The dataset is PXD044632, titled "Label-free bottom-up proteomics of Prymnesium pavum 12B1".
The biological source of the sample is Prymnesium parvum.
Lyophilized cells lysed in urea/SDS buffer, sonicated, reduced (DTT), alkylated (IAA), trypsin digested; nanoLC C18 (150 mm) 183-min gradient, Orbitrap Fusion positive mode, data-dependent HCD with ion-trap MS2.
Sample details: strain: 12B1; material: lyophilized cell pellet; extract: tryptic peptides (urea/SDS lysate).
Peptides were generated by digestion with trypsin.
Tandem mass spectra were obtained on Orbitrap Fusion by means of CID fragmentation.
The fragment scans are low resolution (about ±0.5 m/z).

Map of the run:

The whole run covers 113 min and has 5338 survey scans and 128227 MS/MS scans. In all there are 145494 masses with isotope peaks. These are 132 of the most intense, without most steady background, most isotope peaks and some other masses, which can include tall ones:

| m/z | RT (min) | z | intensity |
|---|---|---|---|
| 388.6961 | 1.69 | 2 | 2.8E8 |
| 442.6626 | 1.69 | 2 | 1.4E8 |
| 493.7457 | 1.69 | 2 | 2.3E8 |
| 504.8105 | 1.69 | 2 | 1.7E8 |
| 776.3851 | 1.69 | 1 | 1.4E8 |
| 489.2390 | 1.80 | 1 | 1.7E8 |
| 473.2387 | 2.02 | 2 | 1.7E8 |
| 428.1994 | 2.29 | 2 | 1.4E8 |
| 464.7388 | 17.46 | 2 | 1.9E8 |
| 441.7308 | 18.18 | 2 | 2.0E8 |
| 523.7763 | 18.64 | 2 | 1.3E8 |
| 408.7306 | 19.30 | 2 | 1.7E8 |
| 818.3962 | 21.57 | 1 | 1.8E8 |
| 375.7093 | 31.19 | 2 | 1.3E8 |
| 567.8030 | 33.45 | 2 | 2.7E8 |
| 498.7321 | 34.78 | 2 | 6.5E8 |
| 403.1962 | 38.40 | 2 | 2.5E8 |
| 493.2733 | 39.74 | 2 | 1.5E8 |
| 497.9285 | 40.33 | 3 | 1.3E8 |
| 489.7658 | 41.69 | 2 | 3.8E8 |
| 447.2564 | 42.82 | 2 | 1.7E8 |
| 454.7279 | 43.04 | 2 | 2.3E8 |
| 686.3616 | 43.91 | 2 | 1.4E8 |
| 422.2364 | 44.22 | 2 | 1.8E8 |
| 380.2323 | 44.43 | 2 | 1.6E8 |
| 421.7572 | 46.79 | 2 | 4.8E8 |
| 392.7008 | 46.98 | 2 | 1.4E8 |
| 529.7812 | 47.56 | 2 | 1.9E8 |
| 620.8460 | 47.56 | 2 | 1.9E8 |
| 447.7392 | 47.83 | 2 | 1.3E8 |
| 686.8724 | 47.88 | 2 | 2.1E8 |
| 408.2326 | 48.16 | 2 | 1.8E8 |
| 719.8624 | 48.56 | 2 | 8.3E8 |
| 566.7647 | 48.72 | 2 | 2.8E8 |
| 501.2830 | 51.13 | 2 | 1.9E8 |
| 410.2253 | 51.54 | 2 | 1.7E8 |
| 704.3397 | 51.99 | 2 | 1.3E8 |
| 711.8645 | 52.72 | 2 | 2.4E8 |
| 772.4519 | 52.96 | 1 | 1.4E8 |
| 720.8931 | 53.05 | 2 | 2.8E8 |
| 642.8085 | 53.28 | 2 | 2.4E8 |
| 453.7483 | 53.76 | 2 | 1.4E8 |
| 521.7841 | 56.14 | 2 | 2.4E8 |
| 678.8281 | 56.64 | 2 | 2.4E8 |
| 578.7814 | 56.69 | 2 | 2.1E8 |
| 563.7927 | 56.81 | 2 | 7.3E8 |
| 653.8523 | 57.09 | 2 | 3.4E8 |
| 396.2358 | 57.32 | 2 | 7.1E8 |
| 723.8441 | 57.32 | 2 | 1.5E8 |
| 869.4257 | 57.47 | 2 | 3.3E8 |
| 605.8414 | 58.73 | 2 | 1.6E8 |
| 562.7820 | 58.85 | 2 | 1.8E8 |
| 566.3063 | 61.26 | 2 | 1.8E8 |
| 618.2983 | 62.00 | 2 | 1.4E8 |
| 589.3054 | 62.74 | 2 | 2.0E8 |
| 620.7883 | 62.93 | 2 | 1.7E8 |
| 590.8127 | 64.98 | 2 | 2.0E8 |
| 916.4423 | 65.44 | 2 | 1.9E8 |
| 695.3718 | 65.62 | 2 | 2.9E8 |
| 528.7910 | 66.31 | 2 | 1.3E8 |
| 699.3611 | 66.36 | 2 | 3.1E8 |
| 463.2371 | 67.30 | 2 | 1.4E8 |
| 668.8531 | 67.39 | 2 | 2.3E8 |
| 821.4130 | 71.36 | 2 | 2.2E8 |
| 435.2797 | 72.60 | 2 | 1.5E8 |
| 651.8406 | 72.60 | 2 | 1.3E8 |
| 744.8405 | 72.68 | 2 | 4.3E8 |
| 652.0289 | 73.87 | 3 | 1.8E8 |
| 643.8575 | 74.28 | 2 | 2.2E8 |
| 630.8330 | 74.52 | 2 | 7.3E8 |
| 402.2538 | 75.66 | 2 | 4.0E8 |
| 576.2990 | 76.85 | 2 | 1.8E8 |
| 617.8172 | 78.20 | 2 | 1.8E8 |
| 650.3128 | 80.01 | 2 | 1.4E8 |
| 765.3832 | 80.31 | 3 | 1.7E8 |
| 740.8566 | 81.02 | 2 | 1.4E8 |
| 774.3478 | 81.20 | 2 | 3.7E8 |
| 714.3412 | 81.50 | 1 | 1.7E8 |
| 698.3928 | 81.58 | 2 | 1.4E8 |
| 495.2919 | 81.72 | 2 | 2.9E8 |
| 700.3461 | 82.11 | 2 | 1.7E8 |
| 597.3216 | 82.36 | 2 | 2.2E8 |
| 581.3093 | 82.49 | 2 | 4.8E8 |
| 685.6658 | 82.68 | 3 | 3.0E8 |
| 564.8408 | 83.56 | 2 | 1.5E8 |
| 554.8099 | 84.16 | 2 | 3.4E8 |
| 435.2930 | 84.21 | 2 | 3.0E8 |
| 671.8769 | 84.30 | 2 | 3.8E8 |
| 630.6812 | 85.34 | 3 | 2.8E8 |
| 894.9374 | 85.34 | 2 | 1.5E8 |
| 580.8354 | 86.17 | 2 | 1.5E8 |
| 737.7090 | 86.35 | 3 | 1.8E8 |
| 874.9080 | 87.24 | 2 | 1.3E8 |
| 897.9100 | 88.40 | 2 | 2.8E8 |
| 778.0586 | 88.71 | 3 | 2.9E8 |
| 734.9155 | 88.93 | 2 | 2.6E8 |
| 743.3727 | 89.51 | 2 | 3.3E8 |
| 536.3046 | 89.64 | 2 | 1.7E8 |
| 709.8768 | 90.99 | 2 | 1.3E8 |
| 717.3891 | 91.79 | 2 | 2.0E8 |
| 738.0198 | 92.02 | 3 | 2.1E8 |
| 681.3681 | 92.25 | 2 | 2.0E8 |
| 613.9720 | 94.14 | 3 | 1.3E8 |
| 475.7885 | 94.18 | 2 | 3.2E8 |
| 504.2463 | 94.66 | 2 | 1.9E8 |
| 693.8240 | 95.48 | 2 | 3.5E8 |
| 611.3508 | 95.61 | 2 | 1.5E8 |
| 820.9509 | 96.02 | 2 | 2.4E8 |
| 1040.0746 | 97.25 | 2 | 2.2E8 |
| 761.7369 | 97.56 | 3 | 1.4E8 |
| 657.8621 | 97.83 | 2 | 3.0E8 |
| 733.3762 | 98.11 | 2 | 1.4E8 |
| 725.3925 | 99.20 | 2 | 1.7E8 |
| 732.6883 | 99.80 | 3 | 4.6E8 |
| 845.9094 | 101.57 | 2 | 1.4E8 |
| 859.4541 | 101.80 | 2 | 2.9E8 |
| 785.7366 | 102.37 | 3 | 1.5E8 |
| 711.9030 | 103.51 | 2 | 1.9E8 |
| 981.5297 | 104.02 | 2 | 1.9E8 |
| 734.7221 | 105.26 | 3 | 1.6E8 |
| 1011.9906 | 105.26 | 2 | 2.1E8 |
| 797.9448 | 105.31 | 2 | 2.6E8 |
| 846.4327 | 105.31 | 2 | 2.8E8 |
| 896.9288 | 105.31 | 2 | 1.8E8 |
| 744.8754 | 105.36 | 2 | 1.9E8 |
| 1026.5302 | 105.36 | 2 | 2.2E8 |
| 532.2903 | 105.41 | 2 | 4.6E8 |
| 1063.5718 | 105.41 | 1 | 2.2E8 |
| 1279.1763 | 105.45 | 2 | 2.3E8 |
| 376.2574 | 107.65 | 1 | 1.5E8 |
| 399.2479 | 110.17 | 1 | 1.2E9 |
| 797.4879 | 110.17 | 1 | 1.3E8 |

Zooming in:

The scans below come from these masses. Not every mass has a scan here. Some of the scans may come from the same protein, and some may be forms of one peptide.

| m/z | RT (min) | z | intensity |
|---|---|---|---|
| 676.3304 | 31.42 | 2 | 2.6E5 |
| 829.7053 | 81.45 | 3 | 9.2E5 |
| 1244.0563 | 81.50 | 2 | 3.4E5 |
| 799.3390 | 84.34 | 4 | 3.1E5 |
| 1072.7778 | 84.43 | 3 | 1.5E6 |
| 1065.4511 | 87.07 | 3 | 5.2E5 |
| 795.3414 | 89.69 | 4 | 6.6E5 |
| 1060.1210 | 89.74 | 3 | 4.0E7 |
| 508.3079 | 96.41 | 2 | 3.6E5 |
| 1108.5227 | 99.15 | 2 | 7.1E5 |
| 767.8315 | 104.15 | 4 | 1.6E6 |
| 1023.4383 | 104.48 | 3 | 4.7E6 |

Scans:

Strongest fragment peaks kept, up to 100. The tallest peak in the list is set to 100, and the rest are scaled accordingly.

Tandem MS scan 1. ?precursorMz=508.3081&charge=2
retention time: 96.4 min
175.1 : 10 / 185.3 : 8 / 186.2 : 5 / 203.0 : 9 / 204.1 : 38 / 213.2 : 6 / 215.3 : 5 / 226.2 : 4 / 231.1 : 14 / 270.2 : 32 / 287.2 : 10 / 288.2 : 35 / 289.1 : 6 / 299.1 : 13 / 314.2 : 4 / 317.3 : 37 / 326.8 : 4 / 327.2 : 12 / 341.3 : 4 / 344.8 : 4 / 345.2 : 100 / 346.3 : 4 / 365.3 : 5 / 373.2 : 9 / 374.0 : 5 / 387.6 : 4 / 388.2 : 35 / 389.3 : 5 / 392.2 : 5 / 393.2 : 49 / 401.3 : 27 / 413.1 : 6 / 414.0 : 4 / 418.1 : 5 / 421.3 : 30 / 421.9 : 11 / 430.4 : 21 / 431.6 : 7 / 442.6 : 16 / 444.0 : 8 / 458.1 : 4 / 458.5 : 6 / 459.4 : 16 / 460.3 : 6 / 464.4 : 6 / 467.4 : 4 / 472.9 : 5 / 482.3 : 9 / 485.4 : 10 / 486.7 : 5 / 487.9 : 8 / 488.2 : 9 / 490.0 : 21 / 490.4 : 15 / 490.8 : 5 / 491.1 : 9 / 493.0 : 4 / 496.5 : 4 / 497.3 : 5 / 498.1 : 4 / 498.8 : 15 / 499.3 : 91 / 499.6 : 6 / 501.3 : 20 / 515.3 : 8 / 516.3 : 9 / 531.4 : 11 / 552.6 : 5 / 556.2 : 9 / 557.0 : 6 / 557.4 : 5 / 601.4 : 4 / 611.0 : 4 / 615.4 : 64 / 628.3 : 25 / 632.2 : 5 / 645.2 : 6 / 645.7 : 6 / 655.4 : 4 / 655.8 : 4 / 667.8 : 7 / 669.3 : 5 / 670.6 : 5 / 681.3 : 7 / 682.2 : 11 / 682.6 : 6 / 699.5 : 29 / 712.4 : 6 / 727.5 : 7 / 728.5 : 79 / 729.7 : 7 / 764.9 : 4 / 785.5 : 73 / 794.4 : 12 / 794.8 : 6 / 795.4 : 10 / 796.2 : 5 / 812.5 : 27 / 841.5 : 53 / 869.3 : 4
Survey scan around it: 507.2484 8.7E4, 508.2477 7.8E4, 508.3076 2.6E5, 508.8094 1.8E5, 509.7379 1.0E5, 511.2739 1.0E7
Candidates:
1. SSLLNALIGK (99%)
Source protein: EngB-type G domain-containing protein (AB1Y20_023084, A0AB34JC40)
Annotated peaks: 175.1 (b2) | 204.1 (y2) | 270.2 (b3-18) | 288.2 (b3) | 317.3 (y3) | 373.2 (a4) | 401.3 (b4) | 421.3 (y8^2) | 430.4 (y4) | 431.6 (y4 isotope) | 497.3 (b5-18) | 499.3 (precursor-18^2) | 501.3 (y5) | 515.3 (b5) | 615.4 (y6) | 699.5 (b7) | 728.5 (y7) | 729.7 (y7 isotope) | 812.5 (b8) | 841.5 (y8)

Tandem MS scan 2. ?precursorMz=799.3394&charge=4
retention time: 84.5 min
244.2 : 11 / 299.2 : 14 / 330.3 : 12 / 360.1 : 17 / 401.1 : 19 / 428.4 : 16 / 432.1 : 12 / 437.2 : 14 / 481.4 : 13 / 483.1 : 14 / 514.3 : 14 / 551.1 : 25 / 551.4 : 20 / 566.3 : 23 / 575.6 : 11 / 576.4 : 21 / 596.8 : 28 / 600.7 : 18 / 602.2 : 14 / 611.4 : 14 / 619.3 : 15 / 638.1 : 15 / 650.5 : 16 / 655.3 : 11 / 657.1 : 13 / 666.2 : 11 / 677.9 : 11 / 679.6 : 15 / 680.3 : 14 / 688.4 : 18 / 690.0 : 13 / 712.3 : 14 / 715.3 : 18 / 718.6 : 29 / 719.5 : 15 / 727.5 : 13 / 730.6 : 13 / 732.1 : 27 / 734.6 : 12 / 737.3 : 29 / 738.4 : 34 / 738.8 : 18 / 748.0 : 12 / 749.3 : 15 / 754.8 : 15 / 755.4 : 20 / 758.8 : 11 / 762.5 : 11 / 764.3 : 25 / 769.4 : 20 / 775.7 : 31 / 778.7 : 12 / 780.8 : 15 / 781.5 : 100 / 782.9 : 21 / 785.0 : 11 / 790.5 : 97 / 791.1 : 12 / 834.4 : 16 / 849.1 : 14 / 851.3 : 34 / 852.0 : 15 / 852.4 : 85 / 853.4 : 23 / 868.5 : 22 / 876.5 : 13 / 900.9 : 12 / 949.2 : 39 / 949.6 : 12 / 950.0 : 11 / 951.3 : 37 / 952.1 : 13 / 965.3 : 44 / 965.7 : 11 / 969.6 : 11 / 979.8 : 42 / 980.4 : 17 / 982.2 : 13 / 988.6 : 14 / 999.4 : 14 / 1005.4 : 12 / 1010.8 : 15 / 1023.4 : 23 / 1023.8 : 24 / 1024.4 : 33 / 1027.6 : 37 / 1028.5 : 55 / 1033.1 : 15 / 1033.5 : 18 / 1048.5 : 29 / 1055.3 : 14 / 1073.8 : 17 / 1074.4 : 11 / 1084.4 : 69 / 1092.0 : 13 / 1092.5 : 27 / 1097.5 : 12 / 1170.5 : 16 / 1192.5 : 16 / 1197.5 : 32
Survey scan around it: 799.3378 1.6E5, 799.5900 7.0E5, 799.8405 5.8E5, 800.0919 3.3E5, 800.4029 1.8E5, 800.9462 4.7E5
Candidates:
1. AGAC[Carbamidomethyl]STC[Carbamidomethyl]AGIVTSGTVDQSDGSFLDEDQM[Oxidation]AK (90%)
Source protein: Ferredoxin (AB1Y20_021597, A0AB34JKM0)
Annotated peaks: 360.1 (b4) | 737.3 (y6) | 738.4 (b16-18^2) | 851.3 (y15^2) | 852.4 (y7) | 853.4 (y7 isotope) | 900.9 (y16^2) | 949.2 (b10) | 951.3 (y17^2) | 965.3 (y8) | 979.8 (y18^2) | 1023.8 (y19^2) | 1048.5 (b11)

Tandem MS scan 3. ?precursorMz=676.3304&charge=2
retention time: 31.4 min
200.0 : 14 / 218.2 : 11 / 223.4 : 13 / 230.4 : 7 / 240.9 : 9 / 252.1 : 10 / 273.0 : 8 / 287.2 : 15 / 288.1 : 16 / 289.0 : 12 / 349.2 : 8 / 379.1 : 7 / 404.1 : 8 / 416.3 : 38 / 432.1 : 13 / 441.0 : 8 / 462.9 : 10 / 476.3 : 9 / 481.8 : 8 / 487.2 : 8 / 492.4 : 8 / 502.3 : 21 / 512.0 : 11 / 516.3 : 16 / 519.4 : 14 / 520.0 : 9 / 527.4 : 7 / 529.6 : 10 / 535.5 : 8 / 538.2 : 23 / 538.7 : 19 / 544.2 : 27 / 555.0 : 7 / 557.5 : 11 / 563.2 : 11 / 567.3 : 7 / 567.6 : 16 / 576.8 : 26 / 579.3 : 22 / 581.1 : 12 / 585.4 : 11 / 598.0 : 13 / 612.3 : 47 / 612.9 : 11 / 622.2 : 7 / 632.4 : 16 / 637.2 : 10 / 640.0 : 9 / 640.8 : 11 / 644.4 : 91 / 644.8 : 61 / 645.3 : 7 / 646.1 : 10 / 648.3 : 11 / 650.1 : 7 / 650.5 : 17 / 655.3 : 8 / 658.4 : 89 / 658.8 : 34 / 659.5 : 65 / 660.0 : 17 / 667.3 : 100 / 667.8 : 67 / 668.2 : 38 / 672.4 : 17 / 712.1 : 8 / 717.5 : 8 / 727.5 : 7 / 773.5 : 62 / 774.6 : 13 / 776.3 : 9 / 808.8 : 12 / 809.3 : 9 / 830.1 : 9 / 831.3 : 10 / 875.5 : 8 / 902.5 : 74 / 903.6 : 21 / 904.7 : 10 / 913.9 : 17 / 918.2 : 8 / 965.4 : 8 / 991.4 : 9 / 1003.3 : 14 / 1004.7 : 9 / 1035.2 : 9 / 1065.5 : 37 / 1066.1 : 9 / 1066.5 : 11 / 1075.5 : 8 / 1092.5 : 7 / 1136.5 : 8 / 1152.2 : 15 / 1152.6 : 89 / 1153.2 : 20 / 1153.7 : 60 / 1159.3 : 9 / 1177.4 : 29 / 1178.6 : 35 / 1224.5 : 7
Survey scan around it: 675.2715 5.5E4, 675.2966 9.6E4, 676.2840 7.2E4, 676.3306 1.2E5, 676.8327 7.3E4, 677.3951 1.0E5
Candidates:
1. AQSYETQQQLR (99%)
Source protein: Centrosomal protein of 162 kDa (AB1Y20_023429, A0AB34JFF2)
Annotated peaks: 200.0 (b2) | 287.2 (b3) | 288.1 (y2) | 416.3 (y3) | 432.1 (b4-18) | 527.4 (y4-17) | 544.2 (y4) | 576.8 (y9^2) | 579.3 (b5) | 640.8 (y10^2) | 655.3 (y5-17) | 667.3 (precursor-18^2) | 672.4 (y5) | 773.5 (y6) | 774.6 (y6 isotope) | 902.5 (y7) | 903.6 (y7 isotope) | 1065.5 (y8) | 1152.6 (y9) | 1177.4 (b10)

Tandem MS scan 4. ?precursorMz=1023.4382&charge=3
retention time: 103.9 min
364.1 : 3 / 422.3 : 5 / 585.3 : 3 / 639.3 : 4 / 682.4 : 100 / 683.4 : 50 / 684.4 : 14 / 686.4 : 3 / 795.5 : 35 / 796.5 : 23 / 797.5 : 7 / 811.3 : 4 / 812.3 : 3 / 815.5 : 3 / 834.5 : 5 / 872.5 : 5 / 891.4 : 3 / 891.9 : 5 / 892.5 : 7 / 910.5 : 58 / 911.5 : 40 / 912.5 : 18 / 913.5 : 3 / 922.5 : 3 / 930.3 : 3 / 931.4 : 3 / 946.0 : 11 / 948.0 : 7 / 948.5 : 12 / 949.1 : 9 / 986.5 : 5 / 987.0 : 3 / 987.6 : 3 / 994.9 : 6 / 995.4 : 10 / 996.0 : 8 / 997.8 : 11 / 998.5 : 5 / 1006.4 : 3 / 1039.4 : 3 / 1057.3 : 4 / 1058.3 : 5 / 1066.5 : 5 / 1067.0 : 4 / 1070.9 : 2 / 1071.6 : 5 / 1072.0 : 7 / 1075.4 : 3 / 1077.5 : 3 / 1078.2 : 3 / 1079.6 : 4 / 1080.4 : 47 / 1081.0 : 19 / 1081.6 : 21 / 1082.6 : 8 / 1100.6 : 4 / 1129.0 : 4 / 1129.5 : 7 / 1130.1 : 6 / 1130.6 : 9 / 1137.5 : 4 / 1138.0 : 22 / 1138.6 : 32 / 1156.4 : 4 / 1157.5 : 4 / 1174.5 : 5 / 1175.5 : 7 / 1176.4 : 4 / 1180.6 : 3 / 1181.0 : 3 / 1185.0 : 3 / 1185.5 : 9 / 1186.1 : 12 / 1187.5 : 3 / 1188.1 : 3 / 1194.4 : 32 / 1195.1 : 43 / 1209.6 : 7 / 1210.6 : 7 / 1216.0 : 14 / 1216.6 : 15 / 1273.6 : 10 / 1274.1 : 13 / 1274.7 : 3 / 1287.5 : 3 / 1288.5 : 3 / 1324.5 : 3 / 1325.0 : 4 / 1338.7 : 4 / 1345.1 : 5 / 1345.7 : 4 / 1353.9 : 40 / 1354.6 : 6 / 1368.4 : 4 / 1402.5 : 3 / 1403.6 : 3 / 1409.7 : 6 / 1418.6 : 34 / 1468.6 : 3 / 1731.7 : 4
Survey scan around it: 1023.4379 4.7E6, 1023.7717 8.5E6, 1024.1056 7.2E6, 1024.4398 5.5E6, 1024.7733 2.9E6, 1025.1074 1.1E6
Candidates:
1. SFEC[Carbamidomethyl]DGDTYVLDKAEEEGIDLPYSC[Carbamidomethyl]R (99%)
Source protein: Ferredoxin (AB1Y20_021597, A0AB34JKM0)
Annotated peaks: 364.1 (b3) | 422.3 (y3) | 585.3 (y4) | 639.3 (b5) | 682.4 (y5) | 683.4 (y5 isotope) | 795.5 (y6) | 796.5 (y6 isotope) | 811.3 (b7) | 892.5 (y7-18) | 910.5 (y7) | 911.5 (y7 isotope) | 948.0 (y16^2) | 997.8 (y17^2) | 1075.4 (b9) | 1080.4 (y9 or b19^2) | 1174.5 (b10) | 1194.4 (b21^2) | 1209.6 (y10) | 1210.6 (y10 isotope) | 1216.0 (y21^2) | 1287.5 (b11) | 1338.7 (y11) | 1402.5 (b12) | 1403.6 (b12 isotope)

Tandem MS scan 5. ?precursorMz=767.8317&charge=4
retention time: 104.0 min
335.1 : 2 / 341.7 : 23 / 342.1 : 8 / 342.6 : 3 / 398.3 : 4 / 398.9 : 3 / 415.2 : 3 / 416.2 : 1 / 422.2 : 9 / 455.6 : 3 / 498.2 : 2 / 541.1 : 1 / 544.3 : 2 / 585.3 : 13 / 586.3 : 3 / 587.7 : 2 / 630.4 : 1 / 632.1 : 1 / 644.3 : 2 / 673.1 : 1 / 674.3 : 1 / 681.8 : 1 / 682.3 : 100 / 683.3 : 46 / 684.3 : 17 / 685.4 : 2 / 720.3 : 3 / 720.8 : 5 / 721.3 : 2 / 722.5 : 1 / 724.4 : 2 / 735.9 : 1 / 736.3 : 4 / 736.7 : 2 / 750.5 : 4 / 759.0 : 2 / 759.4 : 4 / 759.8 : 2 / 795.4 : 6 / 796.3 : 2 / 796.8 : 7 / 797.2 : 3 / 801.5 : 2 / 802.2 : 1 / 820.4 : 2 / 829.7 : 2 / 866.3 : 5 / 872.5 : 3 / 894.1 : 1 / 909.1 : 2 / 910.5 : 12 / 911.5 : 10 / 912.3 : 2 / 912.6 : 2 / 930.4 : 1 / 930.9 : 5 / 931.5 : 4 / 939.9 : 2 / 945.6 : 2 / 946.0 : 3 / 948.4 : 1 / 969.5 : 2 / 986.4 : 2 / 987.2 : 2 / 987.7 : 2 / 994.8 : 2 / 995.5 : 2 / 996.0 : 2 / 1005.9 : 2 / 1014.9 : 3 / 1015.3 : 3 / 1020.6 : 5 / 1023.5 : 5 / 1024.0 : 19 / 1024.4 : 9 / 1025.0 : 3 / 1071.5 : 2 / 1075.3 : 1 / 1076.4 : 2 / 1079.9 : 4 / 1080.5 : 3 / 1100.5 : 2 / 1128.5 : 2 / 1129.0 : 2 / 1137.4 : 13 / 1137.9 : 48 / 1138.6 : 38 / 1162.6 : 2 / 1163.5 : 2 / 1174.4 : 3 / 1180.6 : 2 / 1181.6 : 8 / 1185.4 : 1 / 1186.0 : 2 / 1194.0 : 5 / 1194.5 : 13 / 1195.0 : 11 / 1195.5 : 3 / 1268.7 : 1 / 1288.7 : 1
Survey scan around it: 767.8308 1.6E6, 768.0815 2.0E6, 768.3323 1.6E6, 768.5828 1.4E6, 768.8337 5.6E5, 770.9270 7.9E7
Same neutral mass as scan 4, at another charge and at about the same time. Shared peaks include that scan's b10, b21^2, y3, y4, y5, y6 and y7.
Candidates:
1. SFEC[Carbamidomethyl]DGDTYVLDKAEEEGIDLPYSC[Carbamidomethyl]R (99%)
Source protein: Ferredoxin (AB1Y20_021597, A0AB34JKM0)
Annotated peaks: 341.7 (y5^2) | 398.3 (y6^2) | 422.2 (y3) | 585.3 (y4) | 586.3 (y4 isotope) | 682.3 (y5) | 683.3 (y5 isotope) | 795.4 (y6) | 796.3 (y6 isotope) | 910.5 (y7) | 1137.9 (b20^2) | 1174.4 (b10) | 1194.5 (b21^2)

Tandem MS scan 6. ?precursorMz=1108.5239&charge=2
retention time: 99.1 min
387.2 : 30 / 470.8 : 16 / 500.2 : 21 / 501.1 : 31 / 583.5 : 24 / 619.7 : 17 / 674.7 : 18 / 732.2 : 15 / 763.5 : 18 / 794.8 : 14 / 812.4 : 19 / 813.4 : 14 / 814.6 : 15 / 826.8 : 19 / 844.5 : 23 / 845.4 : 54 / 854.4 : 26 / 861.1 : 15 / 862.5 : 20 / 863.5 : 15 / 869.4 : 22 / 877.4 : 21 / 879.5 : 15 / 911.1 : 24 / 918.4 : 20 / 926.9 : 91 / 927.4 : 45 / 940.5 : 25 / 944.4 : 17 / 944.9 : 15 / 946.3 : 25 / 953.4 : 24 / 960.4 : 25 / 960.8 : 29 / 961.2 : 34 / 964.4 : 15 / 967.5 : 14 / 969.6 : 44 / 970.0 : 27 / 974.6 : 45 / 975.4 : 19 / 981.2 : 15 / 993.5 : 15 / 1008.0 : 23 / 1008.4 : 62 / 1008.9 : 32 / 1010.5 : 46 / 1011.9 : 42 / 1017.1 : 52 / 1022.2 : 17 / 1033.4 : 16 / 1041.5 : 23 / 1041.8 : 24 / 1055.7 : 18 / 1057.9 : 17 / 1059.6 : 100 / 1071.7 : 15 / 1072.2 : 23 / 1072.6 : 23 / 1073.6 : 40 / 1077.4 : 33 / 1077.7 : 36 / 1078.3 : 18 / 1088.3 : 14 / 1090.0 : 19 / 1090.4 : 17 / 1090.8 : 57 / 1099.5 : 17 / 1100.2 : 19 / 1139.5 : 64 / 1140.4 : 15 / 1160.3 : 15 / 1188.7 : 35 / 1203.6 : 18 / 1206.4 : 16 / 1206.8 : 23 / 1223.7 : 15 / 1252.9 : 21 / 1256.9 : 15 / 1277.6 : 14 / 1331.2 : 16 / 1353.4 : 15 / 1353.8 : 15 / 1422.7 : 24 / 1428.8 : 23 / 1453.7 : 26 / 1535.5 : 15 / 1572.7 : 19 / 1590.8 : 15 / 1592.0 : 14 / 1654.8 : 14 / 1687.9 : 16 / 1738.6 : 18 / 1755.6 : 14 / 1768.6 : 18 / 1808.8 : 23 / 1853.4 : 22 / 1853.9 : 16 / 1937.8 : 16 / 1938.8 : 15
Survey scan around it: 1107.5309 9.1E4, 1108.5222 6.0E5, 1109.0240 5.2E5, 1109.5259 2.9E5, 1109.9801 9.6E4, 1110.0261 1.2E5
Candidates:
1. VTYPTSDVTIETDKEEELF (99%)
Source protein: Ferredoxin (AB1Y20_021597, A0AB34JKM0)
Annotated peaks: 845.4 (b8-18) | 926.9 (y16^2) | 964.4 (b9) | 969.6 (b17^2) | 993.5 (y8-17) | 1008.4 (y17^2) | 1010.5 (y8) | 1077.7 (b10) | 1099.5 (precursor-18^2) | 1139.5 (y9) | 1140.4 (y9 isotope) | 1188.7 (b11-18) | 1206.8 (b11) | 1353.8 (y11) | 1422.7 (b13) | 1654.8 (y14) | 1755.6 (y15) | 1808.8 (b16) | 1937.8 (b17) | 1938.8 (b17 isotope)

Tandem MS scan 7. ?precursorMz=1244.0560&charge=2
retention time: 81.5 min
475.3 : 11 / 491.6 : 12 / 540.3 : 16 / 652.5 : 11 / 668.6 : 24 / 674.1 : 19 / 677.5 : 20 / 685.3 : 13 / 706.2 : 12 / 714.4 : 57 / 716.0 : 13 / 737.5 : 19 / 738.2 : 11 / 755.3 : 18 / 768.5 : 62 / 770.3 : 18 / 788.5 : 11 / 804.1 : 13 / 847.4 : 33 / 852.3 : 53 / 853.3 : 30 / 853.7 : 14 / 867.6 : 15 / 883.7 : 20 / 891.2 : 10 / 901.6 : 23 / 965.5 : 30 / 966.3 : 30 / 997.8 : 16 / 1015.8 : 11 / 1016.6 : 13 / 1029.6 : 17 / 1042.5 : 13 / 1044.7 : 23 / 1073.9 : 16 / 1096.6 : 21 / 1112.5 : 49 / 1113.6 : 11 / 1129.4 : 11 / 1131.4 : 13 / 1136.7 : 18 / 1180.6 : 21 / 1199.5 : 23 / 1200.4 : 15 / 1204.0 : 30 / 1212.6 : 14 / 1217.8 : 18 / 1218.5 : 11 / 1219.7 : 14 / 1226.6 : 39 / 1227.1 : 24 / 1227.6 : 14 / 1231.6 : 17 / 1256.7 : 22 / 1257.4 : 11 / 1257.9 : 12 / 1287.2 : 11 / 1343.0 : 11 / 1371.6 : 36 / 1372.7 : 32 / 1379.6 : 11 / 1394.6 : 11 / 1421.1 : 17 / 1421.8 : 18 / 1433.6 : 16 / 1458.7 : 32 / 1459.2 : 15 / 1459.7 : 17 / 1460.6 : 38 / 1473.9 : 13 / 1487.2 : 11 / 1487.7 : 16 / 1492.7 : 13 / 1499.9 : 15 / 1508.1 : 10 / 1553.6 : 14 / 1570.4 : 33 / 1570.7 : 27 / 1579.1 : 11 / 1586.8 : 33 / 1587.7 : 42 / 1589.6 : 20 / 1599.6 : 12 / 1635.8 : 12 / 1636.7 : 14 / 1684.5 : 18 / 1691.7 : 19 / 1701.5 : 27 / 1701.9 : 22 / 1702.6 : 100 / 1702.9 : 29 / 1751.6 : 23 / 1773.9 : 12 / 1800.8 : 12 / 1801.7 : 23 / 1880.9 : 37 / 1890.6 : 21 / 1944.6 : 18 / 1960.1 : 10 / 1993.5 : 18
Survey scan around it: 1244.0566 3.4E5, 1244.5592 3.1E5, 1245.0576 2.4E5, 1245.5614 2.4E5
Compared with scan 2, the neutral mass is about 707.23 Da lighter. Recurring here: scan 2's y6, y7 and y8.
Candidates:
1. AGIVTSGTVDQSDGSFLDEDQM[Oxidation]AK (99%)
Source protein: Ferredoxin (AB1Y20_021597, A0AB34JKM0)
Annotated peaks: 475.3 (y4-18) | 737.5 (y6) | 768.5 (b9-18) | 852.3 (y7) | 853.3 (y7 isotope) | 901.6 (b10) | 965.5 (y8) | 1029.6 (b11) | 1112.5 (y9) | 1113.6 (y9 isotope) | 1199.5 (y10) | 1200.4 (y10 isotope) | 1231.6 (b13) | 1256.7 (y11) | 1371.6 (y12) | 1372.7 (y12 isotope) | 1458.7 (y13) | 1586.8 (y14) | 1635.8 (b17) | 1636.7 (b17 isotope) | 1800.8 (y16)

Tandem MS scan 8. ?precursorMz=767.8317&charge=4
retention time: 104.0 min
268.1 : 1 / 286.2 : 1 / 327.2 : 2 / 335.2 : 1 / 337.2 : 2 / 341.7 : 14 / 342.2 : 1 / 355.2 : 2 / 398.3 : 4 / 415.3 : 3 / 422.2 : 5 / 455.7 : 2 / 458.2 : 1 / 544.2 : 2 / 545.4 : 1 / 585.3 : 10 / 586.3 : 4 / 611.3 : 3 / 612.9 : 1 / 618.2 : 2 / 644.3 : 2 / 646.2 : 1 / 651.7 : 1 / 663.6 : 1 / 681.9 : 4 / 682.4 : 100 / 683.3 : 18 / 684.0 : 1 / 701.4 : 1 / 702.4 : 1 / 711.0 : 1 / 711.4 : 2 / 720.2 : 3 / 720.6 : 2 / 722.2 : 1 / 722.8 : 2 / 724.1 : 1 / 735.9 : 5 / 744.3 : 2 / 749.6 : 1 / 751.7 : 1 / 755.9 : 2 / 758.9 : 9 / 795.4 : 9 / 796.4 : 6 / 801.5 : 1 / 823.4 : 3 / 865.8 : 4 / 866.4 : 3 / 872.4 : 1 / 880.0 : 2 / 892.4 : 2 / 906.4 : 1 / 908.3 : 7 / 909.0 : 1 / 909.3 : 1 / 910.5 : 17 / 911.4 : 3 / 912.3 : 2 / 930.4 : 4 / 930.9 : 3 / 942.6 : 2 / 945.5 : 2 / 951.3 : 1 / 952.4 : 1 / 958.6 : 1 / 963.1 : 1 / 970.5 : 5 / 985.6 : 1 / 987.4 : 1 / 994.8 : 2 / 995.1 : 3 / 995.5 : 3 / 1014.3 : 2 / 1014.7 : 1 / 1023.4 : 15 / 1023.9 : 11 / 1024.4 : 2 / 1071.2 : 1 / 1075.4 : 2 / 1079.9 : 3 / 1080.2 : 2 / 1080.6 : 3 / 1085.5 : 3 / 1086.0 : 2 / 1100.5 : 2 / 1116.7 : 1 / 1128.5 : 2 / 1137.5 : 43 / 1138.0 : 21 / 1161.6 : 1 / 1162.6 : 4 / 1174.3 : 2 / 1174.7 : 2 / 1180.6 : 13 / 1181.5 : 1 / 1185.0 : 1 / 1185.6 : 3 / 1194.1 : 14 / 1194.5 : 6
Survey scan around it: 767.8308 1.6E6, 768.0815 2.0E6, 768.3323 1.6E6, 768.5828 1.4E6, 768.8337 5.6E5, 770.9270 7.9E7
Same precursor as scan 5 and at about the same time. Shared peaks include scan 5's b21^2, y3, y4, y5, y5^2, y6, y6^2 and y7.
Candidates:
1. SFEC[Carbamidomethyl]DGDTYVLDKAEEEGIDLPYSC[Carbamidomethyl]R (99%)
Source protein: Ferredoxin (AB1Y20_021597, A0AB34JKM0)
Annotated peaks: 341.7 (y5^2) | 398.3 (y6^2) | 422.2 (y3) | 585.3 (y4) | 586.3 (y4 isotope) | 682.4 (y5) | 683.3 (y5 isotope) | 795.4 (y6) | 865.8 (b15^2) | 910.5 (y7) | 911.4 (y7 isotope) | 930.4 (b16^2) | 995.1 (b17^2) | 1023.4 (b18^2) | 1075.4 (b9) | 1079.9 (b19^2) | 1080.6 (y9) | 1128.5 (b20-18^2) | 1137.5 (b20^2) | 1174.3 (b10) | 1194.1 (b21^2)

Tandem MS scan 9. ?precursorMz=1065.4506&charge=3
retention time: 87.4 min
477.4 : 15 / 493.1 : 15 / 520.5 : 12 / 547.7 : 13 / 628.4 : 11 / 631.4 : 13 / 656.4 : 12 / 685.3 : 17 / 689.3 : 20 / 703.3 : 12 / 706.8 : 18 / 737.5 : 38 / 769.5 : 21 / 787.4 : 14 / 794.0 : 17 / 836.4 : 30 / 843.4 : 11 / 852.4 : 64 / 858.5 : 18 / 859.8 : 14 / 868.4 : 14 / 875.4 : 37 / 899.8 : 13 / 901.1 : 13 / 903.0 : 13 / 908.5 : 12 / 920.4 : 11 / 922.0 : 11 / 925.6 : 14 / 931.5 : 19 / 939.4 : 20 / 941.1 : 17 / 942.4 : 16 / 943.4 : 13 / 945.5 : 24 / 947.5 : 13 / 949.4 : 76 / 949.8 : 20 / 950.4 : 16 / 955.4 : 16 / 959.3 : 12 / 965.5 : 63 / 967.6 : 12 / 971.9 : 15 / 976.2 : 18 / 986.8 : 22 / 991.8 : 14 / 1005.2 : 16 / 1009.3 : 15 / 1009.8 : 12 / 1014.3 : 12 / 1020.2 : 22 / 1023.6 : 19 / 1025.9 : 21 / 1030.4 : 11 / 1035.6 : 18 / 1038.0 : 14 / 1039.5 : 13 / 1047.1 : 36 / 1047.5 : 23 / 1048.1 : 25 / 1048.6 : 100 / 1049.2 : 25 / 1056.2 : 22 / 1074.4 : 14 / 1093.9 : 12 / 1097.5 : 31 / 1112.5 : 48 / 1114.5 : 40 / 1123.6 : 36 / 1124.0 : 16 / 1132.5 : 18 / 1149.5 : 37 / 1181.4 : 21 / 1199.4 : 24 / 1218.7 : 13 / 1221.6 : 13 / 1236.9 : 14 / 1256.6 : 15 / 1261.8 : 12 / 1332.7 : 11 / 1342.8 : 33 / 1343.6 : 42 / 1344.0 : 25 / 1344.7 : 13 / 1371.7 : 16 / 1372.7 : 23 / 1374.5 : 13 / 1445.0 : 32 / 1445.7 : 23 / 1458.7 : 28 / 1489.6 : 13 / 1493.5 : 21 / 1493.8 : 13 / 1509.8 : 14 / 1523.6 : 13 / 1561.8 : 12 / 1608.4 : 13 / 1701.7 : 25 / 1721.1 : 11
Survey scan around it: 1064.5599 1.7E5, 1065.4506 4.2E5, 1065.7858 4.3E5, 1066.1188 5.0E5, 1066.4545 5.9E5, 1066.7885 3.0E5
The same neutral mass as scan 2, at another charge, but 3 min later. The peaks in common include scan 2's b10, b11, y6, y7, y8, y16^2 and y19^2.
Candidates:
1. AGAC[Carbamidomethyl]STC[Carbamidomethyl]AGIVTSGTVDQSDGSFLDEDQM[Oxidation]AK (99%)
Source protein: Ferredoxin (AB1Y20_021597, A0AB34JKM0)
Annotated peaks: 737.5 (y6) | 836.4 (b9) | 852.4 (y7) | 901.1 (y16^2) | 931.5 (b10-18) | 949.4 (b10) | 965.5 (y8) | 1023.6 (y19^2) | 1048.6 (b11) | 1112.5 (y9) | 1114.5 (y21-18^2) | 1123.6 (y21^2) | 1149.5 (b12) | 1256.6 (y11) | 1342.8 (b27-18^2) | 1371.7 (y12) | 1458.7 (y13) | 1701.7 (y15)

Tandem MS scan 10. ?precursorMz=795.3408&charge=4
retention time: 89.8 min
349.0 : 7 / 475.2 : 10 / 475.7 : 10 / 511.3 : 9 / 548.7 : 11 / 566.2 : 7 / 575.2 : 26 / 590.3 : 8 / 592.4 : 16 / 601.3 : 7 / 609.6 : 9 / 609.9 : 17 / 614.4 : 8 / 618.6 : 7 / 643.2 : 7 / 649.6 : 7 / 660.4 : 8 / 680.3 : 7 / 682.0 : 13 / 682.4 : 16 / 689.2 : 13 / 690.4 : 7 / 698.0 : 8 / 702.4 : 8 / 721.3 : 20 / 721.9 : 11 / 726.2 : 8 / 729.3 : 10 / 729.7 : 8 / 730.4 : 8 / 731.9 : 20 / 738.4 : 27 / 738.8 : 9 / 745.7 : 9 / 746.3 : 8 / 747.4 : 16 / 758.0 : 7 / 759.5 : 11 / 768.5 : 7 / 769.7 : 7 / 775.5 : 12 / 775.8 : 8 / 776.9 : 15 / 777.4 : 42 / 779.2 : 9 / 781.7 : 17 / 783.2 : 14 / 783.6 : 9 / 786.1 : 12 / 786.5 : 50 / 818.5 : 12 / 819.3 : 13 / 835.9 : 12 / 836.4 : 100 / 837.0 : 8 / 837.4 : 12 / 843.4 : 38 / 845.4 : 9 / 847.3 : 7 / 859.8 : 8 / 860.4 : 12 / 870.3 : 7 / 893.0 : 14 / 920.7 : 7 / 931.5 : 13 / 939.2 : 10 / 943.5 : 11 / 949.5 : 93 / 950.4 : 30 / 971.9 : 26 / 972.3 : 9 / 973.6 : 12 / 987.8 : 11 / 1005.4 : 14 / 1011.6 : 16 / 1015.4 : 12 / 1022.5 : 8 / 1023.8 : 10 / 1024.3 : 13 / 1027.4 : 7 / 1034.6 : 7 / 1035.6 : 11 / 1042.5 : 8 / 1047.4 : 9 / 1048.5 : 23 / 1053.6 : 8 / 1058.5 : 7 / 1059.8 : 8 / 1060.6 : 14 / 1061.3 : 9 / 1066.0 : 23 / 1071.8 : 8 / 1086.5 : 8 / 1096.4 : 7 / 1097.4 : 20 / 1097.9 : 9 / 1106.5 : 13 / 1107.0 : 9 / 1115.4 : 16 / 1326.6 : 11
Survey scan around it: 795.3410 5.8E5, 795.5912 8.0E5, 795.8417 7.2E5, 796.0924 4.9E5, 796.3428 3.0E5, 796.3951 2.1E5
Against scan 2, the neutral mass is about 15.99 Da lighter. Shared peaks include scan 2's b11. Moved by the same mass, divided by the ion's charge: that scan's y6 to 721.3, y8 to 949.5, y15^2 to 843.4, y16^2 to 893.0, y17^2 to 943.5.
Candidates:
1. AGAC[Carbamidomethyl]STC[Carbamidomethyl]AGIVTSGTVDQSDGSFLDEDQMAK (99%)
Source protein: Ferredoxin (AB1Y20_021597, A0AB34JKM0)
Annotated peaks: 475.2 (y8^2 or b10^2) | 592.4 (y5) | 680.3 (a7) | 698.0 (b15^2) | 721.3 (y6) | 721.9 (y13^2) | 747.4 (b16^2) | 786.1 (y14^2) | 819.3 (y7-17 or b9-17) | 836.4 (y7 or b9) | 843.4 (y15^2) | 893.0 (y16^2) | 931.5 (y8-18 or b10-18) | 943.5 (y17^2) | 949.5 (y8) | 950.4 (y8 isotope) | 971.9 (y18^2) | 1015.4 (y19^2) | 1048.5 (b11) | 1066.0 (y20^2) | 1096.4 (y9)

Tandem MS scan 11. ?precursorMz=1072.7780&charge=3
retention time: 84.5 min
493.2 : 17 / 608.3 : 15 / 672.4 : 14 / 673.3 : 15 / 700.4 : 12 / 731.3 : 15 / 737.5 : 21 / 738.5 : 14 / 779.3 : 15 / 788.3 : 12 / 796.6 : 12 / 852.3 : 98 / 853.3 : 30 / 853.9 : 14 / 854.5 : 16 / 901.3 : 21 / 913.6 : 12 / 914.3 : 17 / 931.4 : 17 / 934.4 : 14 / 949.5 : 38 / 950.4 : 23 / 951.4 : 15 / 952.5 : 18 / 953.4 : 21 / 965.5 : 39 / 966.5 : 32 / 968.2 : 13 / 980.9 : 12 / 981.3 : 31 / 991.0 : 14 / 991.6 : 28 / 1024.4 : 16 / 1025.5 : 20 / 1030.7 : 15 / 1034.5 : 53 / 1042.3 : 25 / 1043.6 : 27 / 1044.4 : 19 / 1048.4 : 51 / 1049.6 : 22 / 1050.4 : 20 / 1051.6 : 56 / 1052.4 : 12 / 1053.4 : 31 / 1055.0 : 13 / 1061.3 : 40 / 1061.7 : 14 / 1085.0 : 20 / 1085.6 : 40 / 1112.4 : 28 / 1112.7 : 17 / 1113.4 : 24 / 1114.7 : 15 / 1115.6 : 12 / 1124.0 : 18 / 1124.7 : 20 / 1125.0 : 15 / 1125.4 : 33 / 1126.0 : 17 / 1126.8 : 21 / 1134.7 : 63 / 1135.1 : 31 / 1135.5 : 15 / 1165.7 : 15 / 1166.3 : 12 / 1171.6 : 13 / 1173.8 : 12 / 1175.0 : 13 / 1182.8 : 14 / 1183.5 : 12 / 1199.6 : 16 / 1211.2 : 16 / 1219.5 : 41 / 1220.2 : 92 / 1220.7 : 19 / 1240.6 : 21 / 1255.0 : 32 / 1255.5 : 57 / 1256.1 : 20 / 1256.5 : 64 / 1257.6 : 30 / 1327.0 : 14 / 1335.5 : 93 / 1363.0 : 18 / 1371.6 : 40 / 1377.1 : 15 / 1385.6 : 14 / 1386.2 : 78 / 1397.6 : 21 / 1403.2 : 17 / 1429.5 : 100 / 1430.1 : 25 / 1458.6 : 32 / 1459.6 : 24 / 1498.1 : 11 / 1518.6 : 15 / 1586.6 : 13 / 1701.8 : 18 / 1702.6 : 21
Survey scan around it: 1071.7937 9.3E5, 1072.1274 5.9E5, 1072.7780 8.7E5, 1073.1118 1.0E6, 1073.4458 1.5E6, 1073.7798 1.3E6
Candidates: unassigned

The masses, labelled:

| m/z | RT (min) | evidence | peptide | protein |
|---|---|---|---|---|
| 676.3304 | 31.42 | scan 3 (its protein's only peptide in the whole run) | AQSYETQQQLR | Centrosomal protein of 162 kDa (A0AB34JFF2) (rests on one peptide) |
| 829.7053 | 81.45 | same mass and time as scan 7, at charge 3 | AGIVTSGTVDQSDGSFLDEDQM[Oxidation]AK | Ferredoxin (A0AB34JKM0) |
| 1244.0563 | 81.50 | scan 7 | AGIVTSGTVDQSDGSFLDEDQM[Oxidation]AK | Ferredoxin (A0AB34JKM0) |
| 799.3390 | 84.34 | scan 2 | AGAC[Carbamidomethyl]STC[Carbamidomethyl]AGIVTSGTVDQSDGSFLDEDQM[Oxidation]AK | Ferredoxin (A0AB34JKM0) |
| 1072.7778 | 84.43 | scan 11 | unlabelled | - |
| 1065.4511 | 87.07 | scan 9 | AGAC[Carbamidomethyl]STC[Carbamidomethyl]AGIVTSGTVDQSDGSFLDEDQM[Oxidation]AK | Ferredoxin (A0AB34JKM0) |
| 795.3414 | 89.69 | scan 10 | AGAC[Carbamidomethyl]STC[Carbamidomethyl]AGIVTSGTVDQSDGSFLDEDQMAK | Ferredoxin (A0AB34JKM0) |
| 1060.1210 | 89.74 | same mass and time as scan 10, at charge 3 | AGAC[Carbamidomethyl]STC[Carbamidomethyl]AGIVTSGTVDQSDGSFLDEDQMAK | Ferredoxin (A0AB34JKM0) |
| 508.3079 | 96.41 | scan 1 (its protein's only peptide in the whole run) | SSLLNALIGK | EngB-type G domain-containing protein (A0AB34JC40) (rests on one peptide) |
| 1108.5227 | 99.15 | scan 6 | VTYPTSDVTIETDKEEELF | Ferredoxin (A0AB34JKM0) |
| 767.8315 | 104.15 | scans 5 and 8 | SFEC[Carbamidomethyl]DGDTYVLDKAEEEGIDLPYSC[Carbamidomethyl]R | Ferredoxin (A0AB34JKM0) |
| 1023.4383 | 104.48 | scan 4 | SFEC[Carbamidomethyl]DGDTYVLDKAEEEGIDLPYSC[Carbamidomethyl]R | Ferredoxin (A0AB34JKM0) |

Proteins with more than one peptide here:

- Scans 2, 4, 5, 6, 7, 8, 9 and 10: 4 peptides of Ferredoxin (AB1Y20_021597, A0AB34JKM0). These scans cover residues 106-162 and 169-187 of its 187 residues.